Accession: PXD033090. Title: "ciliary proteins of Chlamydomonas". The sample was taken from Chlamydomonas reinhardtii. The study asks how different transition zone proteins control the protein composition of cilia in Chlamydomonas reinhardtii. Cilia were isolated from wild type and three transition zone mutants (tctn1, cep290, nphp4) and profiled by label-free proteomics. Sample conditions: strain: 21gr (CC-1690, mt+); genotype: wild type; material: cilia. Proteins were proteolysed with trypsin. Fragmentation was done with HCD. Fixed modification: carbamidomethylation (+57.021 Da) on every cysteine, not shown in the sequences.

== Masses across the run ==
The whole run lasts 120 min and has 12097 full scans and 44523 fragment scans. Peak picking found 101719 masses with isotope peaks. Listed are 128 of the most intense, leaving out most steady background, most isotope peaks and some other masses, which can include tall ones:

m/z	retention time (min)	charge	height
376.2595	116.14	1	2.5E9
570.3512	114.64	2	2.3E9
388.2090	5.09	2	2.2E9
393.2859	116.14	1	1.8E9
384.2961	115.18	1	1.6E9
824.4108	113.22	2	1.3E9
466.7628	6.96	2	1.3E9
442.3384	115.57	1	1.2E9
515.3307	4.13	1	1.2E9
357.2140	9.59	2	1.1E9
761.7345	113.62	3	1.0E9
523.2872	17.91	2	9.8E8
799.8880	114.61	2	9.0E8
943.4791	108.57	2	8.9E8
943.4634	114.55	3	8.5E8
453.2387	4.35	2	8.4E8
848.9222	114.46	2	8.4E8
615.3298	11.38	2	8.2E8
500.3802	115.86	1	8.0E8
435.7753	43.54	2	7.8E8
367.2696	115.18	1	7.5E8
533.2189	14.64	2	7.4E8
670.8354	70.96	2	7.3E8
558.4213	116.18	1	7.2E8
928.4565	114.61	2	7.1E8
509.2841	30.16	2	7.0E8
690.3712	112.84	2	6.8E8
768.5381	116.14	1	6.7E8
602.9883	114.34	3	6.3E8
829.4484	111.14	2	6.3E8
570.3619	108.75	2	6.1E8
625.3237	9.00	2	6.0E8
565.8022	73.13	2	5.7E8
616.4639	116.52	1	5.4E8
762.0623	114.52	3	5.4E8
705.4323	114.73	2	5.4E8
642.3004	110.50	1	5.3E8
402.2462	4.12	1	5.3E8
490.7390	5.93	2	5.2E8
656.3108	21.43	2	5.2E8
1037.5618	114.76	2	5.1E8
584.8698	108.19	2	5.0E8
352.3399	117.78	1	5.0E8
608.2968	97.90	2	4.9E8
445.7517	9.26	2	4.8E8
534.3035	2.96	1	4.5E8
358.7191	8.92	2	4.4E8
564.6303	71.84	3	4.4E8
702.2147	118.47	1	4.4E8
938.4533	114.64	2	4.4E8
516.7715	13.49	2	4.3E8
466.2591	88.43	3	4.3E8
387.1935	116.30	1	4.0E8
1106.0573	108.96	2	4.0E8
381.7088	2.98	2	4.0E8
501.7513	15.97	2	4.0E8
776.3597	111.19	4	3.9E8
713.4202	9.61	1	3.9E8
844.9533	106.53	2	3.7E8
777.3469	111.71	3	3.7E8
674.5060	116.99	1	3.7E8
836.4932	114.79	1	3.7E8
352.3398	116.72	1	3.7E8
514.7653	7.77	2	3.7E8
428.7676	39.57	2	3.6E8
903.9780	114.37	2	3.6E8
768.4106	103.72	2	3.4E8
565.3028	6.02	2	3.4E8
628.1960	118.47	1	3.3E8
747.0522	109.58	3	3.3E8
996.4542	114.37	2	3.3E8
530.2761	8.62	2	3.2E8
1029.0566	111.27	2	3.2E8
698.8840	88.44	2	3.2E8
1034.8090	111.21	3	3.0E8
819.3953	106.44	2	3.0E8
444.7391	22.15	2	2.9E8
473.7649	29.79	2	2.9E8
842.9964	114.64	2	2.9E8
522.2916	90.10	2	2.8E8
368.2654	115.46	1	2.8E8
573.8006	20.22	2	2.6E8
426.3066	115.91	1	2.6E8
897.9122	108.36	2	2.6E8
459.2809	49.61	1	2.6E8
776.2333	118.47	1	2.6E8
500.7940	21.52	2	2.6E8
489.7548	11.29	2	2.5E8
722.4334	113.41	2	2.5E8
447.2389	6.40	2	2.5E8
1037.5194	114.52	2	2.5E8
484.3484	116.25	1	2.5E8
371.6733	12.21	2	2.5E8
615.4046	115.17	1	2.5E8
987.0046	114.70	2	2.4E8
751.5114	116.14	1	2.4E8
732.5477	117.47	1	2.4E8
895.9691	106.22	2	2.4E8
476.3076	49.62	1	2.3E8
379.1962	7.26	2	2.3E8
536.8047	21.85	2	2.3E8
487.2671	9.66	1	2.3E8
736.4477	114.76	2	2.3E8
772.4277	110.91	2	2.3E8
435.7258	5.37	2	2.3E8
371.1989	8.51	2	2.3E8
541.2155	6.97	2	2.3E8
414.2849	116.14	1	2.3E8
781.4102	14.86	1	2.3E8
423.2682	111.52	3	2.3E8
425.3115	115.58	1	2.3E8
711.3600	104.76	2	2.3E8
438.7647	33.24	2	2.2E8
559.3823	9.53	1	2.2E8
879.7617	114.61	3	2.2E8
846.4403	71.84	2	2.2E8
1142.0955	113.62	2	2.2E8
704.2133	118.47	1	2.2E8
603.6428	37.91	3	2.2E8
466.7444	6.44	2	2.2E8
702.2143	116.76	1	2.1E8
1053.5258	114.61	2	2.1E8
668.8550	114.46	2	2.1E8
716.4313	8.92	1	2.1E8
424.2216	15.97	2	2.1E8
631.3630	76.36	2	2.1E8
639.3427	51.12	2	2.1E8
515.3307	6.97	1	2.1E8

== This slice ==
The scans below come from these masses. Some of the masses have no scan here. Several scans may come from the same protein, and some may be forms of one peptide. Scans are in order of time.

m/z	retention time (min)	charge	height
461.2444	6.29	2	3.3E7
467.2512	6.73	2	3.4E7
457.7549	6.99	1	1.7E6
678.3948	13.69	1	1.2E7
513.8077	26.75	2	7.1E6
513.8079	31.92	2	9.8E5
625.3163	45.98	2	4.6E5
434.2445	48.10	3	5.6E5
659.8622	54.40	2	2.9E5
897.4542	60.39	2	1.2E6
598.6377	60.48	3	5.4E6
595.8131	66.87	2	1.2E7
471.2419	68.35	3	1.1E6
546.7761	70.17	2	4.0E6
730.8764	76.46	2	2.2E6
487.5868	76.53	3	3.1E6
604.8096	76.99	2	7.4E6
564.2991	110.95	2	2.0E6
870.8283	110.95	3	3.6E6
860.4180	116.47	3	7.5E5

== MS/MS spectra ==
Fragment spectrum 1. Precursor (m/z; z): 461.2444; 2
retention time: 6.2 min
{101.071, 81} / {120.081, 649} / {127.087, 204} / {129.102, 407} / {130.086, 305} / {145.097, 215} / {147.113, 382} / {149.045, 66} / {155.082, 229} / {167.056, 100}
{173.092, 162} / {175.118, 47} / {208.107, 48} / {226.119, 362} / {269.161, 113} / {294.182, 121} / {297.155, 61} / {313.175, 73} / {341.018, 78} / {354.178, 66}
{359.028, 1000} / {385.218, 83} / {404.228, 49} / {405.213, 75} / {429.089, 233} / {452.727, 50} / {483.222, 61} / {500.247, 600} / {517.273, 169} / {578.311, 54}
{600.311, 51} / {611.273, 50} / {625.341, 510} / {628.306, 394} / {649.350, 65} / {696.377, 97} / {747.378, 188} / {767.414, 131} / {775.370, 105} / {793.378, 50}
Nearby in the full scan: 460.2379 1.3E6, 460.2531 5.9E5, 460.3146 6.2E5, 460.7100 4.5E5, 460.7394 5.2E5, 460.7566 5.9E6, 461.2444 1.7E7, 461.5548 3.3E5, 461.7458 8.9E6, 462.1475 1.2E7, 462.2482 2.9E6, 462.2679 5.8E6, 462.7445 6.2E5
Fragment ions:
120.08: immonium F
500.25: b4
129.10: y1-H2O
628.31: b5
147.11: y1
130.09: y1-NH3
747.38: a6
294.18: y2
775.37: b6
385.22: b3
101.07: immonium Q
405.21: y3-NH3
483.22: b4-NH3
600.31: a5
452.73: precursor-NH3^2+
611.27: b5-NH3
404.23: y3-H2O
Sequence: RVEDQFK (99%)
Protein: Cilia- and flagella-associated protein 53 (CFAP53, A8IRJ7)

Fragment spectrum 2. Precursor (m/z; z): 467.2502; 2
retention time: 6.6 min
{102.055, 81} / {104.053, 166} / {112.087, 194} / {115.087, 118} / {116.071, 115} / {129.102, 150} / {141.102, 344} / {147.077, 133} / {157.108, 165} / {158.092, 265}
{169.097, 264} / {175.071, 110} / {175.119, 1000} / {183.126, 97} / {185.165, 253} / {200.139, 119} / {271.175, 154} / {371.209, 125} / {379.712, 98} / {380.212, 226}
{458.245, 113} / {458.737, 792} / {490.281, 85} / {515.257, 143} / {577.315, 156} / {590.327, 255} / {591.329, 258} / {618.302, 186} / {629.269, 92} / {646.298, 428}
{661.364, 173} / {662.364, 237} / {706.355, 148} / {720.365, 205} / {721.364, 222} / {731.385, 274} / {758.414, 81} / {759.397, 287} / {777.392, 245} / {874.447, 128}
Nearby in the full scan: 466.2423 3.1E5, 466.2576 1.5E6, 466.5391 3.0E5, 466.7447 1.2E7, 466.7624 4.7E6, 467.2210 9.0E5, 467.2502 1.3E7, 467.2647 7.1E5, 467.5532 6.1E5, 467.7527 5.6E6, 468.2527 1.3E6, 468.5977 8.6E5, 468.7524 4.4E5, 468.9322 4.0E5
Fragment ions:
175.12: y1
458.74: precursor-NH3^2+
646.30: b6
158.09: y1-NH3
777.39: y7
112.09: immonium R-NH3
618.30: a6
104.05: immonium M
157.11: y1-H2O
577.32: y5
271.18: y2-NH3
706.36: y6
515.26: b5
458.25: precursor-H2O^2+
629.27: b6-NH3
102.06: immonium E
Sequence: RAEASMLR (98%)
Protein: Cilia- and flagella-associated protein 53 (CFAP53, A8IRJ7)

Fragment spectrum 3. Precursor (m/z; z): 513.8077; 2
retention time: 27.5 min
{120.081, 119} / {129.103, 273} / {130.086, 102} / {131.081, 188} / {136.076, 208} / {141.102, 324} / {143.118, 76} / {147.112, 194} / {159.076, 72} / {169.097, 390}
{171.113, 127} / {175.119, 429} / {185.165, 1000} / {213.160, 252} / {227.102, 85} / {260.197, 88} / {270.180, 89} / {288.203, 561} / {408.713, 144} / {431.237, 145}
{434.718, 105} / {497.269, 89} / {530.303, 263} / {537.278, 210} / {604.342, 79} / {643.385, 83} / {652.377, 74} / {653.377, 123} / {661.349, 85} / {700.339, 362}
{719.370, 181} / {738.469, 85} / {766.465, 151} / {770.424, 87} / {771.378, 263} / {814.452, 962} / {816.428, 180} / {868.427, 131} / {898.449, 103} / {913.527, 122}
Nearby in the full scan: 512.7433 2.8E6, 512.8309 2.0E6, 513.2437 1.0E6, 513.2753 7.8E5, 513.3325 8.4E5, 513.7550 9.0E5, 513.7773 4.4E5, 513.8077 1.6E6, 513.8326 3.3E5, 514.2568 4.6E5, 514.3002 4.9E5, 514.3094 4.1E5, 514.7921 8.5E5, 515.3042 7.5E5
Fragment ions:
185.17: a2
814.45: y7
175.12: y1
530.30: y4
213.16: b2
431.24: y3
913.53: y8
270.18: b3
643.39: y5
Sequence: IVGNLVQQR (99%)
Protein: Cilia- and flagella-associated protein 53 (CFAP53, A8IRJ7)

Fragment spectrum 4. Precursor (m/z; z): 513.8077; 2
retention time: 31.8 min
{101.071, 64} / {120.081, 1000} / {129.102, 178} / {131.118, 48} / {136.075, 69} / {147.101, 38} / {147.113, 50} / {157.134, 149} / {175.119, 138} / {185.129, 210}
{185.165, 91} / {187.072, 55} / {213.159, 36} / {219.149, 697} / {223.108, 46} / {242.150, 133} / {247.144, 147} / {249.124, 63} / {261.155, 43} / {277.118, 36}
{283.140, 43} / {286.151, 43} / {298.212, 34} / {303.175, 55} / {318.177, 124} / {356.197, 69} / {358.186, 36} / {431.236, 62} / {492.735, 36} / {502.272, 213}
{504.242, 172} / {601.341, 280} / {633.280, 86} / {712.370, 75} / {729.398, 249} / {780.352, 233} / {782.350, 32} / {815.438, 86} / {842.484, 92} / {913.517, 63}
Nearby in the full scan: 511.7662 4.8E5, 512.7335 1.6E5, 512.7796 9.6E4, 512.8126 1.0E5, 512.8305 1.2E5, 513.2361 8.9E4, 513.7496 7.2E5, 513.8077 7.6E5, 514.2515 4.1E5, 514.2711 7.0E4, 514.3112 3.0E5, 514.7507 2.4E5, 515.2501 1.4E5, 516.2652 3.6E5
Fragment ions:
601.34: y5
729.40: y6
502.27: y4
185.13: b2
157.13: a2
175.12: y1
842.48: y7
712.37: y6-NH3
101.07: immonium Q
913.52: y8
431.24: y3
303.18: y2
286.15: y2-NH3
298.21: b3
Sequence: LAIQVAQQR (99%)
Protein: Uncharacterized protein (CHLRE_12g551503v5, A0A2K3D659)
Likely interfering peptide: FVFEGEGNK, 2+, precursor 513.75. Ions: y1 147.11, b2 247.14, y2 261.16, y3 318.18, y5 504.24, y6 633.28, y7 780.35

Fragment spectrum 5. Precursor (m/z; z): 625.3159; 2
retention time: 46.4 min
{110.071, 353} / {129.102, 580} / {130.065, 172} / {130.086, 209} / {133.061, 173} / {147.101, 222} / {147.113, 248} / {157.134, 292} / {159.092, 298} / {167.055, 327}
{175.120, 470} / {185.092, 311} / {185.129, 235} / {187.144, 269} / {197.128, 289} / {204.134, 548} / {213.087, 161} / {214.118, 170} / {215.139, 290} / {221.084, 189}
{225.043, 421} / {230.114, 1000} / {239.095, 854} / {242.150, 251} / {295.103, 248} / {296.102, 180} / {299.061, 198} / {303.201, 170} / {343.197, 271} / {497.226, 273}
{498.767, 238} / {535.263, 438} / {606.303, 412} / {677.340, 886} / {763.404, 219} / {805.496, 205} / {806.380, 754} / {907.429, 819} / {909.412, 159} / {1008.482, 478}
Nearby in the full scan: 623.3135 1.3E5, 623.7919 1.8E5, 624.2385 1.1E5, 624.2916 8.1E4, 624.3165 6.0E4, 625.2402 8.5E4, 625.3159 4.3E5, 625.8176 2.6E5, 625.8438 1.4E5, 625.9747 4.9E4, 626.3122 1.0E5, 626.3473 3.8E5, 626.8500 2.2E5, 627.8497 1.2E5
Fragment ions: nothing assigned
Sequence: no reliable match

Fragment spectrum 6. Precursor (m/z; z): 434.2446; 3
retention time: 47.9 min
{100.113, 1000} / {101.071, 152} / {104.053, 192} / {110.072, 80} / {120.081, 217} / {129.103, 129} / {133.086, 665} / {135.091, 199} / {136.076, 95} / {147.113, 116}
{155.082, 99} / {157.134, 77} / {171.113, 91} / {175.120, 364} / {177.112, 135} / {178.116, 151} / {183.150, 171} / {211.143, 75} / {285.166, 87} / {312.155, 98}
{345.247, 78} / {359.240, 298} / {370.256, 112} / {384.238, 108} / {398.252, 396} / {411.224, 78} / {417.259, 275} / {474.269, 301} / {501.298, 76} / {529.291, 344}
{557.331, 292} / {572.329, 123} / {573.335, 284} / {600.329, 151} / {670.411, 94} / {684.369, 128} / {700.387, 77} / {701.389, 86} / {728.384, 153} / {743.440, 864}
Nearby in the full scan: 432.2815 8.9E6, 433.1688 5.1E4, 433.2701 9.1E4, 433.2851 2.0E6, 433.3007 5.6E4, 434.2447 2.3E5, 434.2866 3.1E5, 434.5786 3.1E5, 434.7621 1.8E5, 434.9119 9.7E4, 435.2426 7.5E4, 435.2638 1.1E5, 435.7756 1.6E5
Fragment ions:
398.25: b3
175.12: y1
529.29: b4
474.27: y4
359.24: y3
573.34: y5
104.05: immonium M
728.38: b6
101.07: immonium Q
600.33: b5
684.37: y6-NH3
572.33: a5
370.26: a3
285.17: b2
701.39: y6
700.39: a6
501.30: a4
Sequence: RQLMAQVDAIR (99%)
Protein: Cilia- and flagella-associated protein 53 (CFAP53, A8IRJ7)

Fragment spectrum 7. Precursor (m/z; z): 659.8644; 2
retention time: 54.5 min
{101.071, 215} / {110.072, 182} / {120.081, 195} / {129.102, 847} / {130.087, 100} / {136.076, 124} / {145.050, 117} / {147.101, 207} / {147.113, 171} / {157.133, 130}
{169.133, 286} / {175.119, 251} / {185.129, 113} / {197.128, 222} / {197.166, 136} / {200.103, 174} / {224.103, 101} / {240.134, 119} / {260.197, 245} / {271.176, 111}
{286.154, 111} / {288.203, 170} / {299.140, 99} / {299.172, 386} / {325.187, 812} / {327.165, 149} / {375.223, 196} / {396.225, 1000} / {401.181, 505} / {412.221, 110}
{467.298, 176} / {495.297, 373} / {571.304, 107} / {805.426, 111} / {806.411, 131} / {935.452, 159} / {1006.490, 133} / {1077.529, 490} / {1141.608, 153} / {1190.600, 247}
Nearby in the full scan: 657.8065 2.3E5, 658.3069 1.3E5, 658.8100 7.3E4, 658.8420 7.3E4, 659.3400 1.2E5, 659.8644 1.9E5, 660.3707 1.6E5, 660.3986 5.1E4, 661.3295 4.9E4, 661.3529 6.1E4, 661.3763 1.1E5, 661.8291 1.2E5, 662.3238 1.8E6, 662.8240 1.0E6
Fragment ions:
1077.53: y9
495.30: b5-H2O
175.12: y1
1190.60: y10
101.07: immonium Q
120.08: immonium F
935.45: y7
1006.49: y8
806.41: y6
Sequence: KLAAELQEFNR (90%)
Protein: Cilia- and flagella-associated protein 53 (CFAP53, A8IRJ7)

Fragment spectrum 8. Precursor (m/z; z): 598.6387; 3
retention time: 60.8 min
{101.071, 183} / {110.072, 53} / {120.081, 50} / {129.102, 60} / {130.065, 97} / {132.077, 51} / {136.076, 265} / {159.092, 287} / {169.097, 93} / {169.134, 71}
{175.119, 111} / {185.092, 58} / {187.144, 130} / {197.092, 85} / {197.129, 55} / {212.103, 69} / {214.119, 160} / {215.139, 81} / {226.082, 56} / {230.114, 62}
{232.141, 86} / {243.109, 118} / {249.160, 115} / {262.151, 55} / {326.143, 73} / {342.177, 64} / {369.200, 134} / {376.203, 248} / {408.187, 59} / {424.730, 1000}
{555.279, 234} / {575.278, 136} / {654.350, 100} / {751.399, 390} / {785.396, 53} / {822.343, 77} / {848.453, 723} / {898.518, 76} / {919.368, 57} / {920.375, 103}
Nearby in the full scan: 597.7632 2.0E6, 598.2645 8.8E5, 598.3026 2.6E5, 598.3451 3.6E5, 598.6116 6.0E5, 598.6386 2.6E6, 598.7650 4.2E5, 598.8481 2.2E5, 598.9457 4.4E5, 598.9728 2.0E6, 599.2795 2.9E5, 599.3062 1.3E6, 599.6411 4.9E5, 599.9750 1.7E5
Fragment ions:
424.73: y7^2+
848.45: y7
751.40: y6
159.09: immonium W
376.20: y6^2+
555.28: y4
101.07: immonium Q
214.12: b2
369.20: y3
187.14: int. TL-CO
243.11: int. NQ
175.12: y1
654.35: y5
232.14: y2
197.09: b2-NH3
215.14: int. TL
169.13: int. PV-CO
212.10: int. QT-H2O
342.18: b3
230.11: int. QT
197.13: int. PV
110.07: immonium H
Sequence: VNQTLSSTDPPVWHGR (99%)
Protein: Cilia- and flagella-associated protein 53 (CFAP53, A8IRJ7)

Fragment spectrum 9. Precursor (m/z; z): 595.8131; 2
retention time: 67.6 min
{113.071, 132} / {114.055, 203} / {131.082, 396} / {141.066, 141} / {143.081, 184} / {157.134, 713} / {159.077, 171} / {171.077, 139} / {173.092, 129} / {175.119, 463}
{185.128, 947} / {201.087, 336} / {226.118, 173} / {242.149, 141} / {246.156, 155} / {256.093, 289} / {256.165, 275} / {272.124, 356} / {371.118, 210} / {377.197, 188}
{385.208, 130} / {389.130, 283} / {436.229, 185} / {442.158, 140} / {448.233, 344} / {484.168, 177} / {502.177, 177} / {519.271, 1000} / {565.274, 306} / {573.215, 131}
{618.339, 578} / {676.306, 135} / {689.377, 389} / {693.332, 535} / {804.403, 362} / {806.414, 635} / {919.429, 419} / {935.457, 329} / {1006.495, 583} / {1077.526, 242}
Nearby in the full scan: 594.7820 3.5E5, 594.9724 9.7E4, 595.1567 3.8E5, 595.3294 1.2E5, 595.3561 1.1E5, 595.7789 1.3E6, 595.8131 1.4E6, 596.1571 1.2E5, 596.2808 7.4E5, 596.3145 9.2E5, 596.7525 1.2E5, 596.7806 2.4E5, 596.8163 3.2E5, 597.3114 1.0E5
Against scan 7, the neutral mass is about 128.10 Da lighter. Recurring here: scan 7's y1, y6, y7, y8 and y9.
Fragment ions:
185.13: b2
157.13: a2
806.41: y6
1006.50: y8
693.33: y5
175.12: y1
272.12: int. AAE
201.09: int. AE
935.46: y7
565.27: y4
256.17: b3
1077.53: y9
436.23: y3
143.08: int. AA
242.15: int. LQ
676.31: y5-NH3
385.21: b4
173.09: int. AE-CO
Sequence: LAAELQEFNR (99%)
Protein: Cilia- and flagella-associated protein 53 (CFAP53, A8IRJ7)

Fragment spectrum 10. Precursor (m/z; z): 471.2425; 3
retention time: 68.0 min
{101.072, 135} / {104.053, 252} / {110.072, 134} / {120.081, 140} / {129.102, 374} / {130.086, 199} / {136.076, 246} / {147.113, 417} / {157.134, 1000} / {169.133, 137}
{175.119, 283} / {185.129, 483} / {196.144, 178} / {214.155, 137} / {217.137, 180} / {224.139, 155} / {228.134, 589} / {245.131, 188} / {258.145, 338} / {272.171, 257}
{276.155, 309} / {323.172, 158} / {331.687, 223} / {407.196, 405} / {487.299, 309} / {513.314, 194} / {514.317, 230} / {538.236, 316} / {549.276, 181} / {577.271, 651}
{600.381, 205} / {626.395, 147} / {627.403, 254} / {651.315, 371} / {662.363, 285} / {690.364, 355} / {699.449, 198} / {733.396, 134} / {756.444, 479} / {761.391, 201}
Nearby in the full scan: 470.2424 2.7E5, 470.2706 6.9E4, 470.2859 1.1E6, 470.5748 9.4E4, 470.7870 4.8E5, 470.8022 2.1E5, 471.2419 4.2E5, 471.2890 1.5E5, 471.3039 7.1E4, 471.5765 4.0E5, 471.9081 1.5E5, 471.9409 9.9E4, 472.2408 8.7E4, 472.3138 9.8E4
Fragment ions:
577.27: b4
147.11: y1
407.20: y3
129.10: y1-H2O
651.32: y5
690.36: b5
258.15: y2-H2O
538.24: y4
276.16: y2
662.36: a5
104.05: immonium M
136.08: immonium Y
761.39: b6
130.09: y1-NH3
549.28: a4
101.07: immonium Q
733.40: a6
Sequence: YREQLALMMEK (99%)
Protein: Cilia- and flagella-associated protein 53 (CFAP53, A8IRJ7)

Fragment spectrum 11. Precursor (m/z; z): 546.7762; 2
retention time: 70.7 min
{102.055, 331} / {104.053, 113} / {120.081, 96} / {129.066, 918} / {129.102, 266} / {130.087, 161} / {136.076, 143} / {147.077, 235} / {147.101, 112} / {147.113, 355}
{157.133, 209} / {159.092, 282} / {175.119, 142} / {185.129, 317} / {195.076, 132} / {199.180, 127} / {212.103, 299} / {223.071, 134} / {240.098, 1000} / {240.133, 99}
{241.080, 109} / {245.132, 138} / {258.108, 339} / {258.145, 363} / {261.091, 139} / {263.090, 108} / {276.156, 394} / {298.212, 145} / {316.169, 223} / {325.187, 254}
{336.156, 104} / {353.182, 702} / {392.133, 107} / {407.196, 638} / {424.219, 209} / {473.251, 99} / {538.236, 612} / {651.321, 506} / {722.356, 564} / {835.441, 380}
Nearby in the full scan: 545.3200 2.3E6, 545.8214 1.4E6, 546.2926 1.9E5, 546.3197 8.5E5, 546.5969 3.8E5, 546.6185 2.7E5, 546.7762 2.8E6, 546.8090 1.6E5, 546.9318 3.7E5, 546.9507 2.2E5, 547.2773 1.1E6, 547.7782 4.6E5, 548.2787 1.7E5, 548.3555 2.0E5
Against scan 10, the neutral mass is about 319.17 Da lighter. The peaks in common include scan 10's y1, y2, y3, y4 and y5. Shifted by that mass: that scan's b4 to 258.11 (b2 here).
Fragment ions:
240.10: b2-H2O
353.18: b3-H2O
407.20: y3
538.24: y4
722.36: y6
651.32: y5
276.16: y2
835.44: y7
258.15: y2-H2O
147.11: y1
258.11: b2
102.06: a1
185.13: int. LA
129.10: y1-H2O
316.17: int. ALM
157.13: int. LA-CO
424.22: b4-H2O
130.09: y1-NH3
298.21: int. LAL
261.09: int. ME
245.13: int. LM
104.05: immonium M
241.08: b2-NH3
263.09: int. MM
392.13: int. MME
473.25: y8-H2O^2+
Sequence: EQLALMMEK (99%)
Protein: Cilia- and flagella-associated protein 53 (CFAP53, A8IRJ7)

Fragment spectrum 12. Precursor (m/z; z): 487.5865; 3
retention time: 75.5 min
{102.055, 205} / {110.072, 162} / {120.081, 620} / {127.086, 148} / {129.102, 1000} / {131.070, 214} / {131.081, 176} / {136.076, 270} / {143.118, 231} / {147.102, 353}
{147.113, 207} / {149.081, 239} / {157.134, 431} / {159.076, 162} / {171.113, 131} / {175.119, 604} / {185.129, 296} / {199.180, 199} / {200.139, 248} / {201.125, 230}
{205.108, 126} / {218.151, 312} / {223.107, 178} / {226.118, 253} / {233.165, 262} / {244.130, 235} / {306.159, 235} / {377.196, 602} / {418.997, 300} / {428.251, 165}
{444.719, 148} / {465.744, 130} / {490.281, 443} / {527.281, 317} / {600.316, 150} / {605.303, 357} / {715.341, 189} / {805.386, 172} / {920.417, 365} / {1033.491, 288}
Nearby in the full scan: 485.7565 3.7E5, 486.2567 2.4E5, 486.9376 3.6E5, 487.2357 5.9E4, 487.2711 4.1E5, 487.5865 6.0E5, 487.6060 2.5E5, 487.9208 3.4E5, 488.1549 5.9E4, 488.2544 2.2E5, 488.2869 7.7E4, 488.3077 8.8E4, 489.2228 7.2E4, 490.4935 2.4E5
Fragment ions:
175.12: y1
377.20: y3
490.28: y4
157.13: a2
920.42: y8
605.30: y5
185.13: b2
1033.49: y9
306.16: y2
102.06: immonium E
805.39: y7
428.25: b4
Sequence: LADKLDAEDLAMR (99%)
Protein: Cilia- and flagella-associated protein 53 (CFAP53, A8IRJ7)

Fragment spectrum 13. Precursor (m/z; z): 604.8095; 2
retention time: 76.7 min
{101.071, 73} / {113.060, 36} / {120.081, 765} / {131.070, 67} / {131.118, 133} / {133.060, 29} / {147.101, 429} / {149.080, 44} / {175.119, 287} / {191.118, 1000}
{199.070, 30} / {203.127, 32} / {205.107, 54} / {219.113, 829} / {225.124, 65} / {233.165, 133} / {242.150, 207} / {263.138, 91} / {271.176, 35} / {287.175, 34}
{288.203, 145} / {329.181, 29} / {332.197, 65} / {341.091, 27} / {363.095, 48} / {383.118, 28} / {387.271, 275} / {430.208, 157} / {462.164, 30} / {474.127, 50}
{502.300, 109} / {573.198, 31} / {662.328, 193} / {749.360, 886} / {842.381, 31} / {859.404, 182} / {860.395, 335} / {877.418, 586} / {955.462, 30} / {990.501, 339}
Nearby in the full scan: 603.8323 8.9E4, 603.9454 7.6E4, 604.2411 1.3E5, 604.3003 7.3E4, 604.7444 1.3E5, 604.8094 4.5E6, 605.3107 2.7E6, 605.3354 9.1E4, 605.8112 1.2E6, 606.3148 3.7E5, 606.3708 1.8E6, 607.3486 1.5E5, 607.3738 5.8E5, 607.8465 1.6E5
Fragment ions:
191.12: a2
749.36: y6
219.11: b2
120.08: immonium F
877.42: y7
990.50: y8
860.40: y7-NH3
175.12: y1
387.27: y3
242.15: int. IQ
662.33: y5
859.40: y7-H2O
430.21: y7-H2O^2+
288.20: y2
502.30: y4
101.07: immonium Q
332.20: b3
363.10: int. SCD
271.18: y2-NH3
462.16: int. SCDV
329.18: int. IQS
Sequence: AFIQSCDVLR (99%)
Protein: Cilia- and flagella-associated protein 53 (CFAP53, A8IRJ7)

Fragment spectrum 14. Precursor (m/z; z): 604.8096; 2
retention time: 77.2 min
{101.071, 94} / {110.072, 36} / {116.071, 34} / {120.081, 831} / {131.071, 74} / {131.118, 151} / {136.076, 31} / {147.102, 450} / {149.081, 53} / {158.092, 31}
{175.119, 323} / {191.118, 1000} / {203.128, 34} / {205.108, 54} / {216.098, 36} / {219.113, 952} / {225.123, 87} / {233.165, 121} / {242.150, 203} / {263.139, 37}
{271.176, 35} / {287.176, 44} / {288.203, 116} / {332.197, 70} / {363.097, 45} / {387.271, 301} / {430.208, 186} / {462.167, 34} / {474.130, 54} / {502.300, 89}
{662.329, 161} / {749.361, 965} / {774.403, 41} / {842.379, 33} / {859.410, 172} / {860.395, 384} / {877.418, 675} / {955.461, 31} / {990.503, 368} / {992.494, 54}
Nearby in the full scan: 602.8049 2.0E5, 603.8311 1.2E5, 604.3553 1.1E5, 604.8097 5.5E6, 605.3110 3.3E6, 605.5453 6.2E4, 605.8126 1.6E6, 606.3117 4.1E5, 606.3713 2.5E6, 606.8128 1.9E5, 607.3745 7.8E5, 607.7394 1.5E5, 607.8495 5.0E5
The same precursor as scan 13. The peaks in common include scan 13's y1, y2, y3, y4, y5, y6, y7 and y8.
Fragment ions:
191.12: a2
749.36: y6
219.11: b2
120.08: immonium F
877.42: y7
860.40: y7-NH3
990.50: y8
175.12: y1
387.27: y3
242.15: int. IQ
430.21: y7-H2O^2+
859.41: y7-H2O
662.33: y5
288.20: y2
101.07: immonium Q
502.30: y4
332.20: b3
363.10: int. SCD
216.10: int. QS
271.18: y2-NH3
462.17: int. SCDV
158.09: y1-NH3
Sequence: AFIQSCDVLR (99%)
Protein: Cilia- and flagella-associated protein 53 (CFAP53, A8IRJ7)

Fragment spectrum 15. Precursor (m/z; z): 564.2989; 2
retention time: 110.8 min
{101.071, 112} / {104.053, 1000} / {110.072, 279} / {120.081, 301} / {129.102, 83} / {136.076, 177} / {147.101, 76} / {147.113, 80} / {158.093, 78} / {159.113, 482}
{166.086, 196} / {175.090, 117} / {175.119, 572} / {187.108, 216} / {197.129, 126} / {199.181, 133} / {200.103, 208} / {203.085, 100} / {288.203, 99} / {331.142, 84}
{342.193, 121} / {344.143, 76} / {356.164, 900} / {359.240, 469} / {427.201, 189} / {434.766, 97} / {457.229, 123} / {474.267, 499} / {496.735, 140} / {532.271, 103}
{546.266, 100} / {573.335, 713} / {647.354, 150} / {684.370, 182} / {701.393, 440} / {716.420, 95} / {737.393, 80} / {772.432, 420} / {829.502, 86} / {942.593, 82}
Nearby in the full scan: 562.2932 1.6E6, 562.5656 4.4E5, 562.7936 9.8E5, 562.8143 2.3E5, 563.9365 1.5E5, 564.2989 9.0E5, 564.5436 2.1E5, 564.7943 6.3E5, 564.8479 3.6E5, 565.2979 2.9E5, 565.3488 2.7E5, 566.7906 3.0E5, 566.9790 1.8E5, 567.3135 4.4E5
Relative to scan 6, the neutral mass is about 173.13 Da lighter. Recurring here: scan 6's y1, y3, y4, y5 and y6. Moved by the same mass: scan 6's b4 to 356.16 (b3 here), b5 to 427.20 (b4 here).
Fragment ions:
104.05: immonium M
356.16: b3
573.34: y5
175.12: y1
474.27: y4
359.24: y3
701.39: y6
772.43: y7
200.10: int. AQ
427.20: b4
684.37: y6-NH3
197.13: a2
342.19: y6-H2O^2+
175.09: int. MA-CO
101.07: immonium Q
203.09: int. MA
288.20: y2
331.14: int. MAQ
158.09: y1-NH3
Sequence: (-17.03)-QLMAQVDAIR (99%)
Protein: Cilia- and flagella-associated protein 53 (CFAP53, A8IRJ7)

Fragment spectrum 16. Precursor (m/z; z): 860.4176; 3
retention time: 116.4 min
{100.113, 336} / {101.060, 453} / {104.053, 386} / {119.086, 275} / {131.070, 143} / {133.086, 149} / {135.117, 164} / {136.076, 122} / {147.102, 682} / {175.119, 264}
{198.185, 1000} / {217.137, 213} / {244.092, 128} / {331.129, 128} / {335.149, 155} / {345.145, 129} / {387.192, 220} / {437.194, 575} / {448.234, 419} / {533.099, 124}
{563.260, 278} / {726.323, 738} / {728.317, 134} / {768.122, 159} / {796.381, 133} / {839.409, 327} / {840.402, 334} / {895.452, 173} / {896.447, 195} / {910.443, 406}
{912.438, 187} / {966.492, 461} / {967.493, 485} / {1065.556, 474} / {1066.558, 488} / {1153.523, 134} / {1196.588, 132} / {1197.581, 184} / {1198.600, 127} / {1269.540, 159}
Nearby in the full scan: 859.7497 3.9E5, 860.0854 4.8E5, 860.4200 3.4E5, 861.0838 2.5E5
Fragment ions: nothing assigned
Sequence: unknown

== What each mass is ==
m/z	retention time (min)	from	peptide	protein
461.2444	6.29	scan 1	RVEDQFK	CFAP53
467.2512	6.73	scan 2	RAEASMLR	CFAP53
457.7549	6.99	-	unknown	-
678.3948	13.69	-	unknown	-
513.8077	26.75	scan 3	IVGNLVQQR	CFAP53
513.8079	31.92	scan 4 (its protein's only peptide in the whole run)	LAIQVAQQR	Uncharacterized protein (A0A2K3D659) (rests on one peptide)
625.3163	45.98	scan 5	unknown	-
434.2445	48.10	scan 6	RQLMAQVDAIR	CFAP53
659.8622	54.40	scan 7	KLAAELQEFNR	CFAP53
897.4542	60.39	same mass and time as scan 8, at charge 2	VNQTLSSTDPPVWHGR	CFAP53
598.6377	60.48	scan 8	VNQTLSSTDPPVWHGR	CFAP53
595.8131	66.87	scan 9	LAAELQEFNR	CFAP53
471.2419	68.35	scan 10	YREQLALMMEK	CFAP53
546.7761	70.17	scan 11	EQLALMMEK	CFAP53
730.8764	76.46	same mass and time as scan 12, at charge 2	LADKLDAEDLAMR	CFAP53
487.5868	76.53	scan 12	LADKLDAEDLAMR	CFAP53
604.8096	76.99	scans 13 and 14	AFIQSCDVLR	CFAP53
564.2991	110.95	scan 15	(-17.03)-QLMAQVDAIR	CFAP53
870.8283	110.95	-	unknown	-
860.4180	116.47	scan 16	unknown	-

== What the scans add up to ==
- Scans 1, 2, 3, 6, 7, 8, 9, 10, 11, 12, 13, 14 and 15: 12 peptides of Cilia- and flagella-associated protein 53 (CFAP53, A8IRJ7). These scans cover residues 49-57, 76-88, 131-140, 220-227, 258-268, 317-327, 362-372, 453-459 and 462-477 of its 482 residues.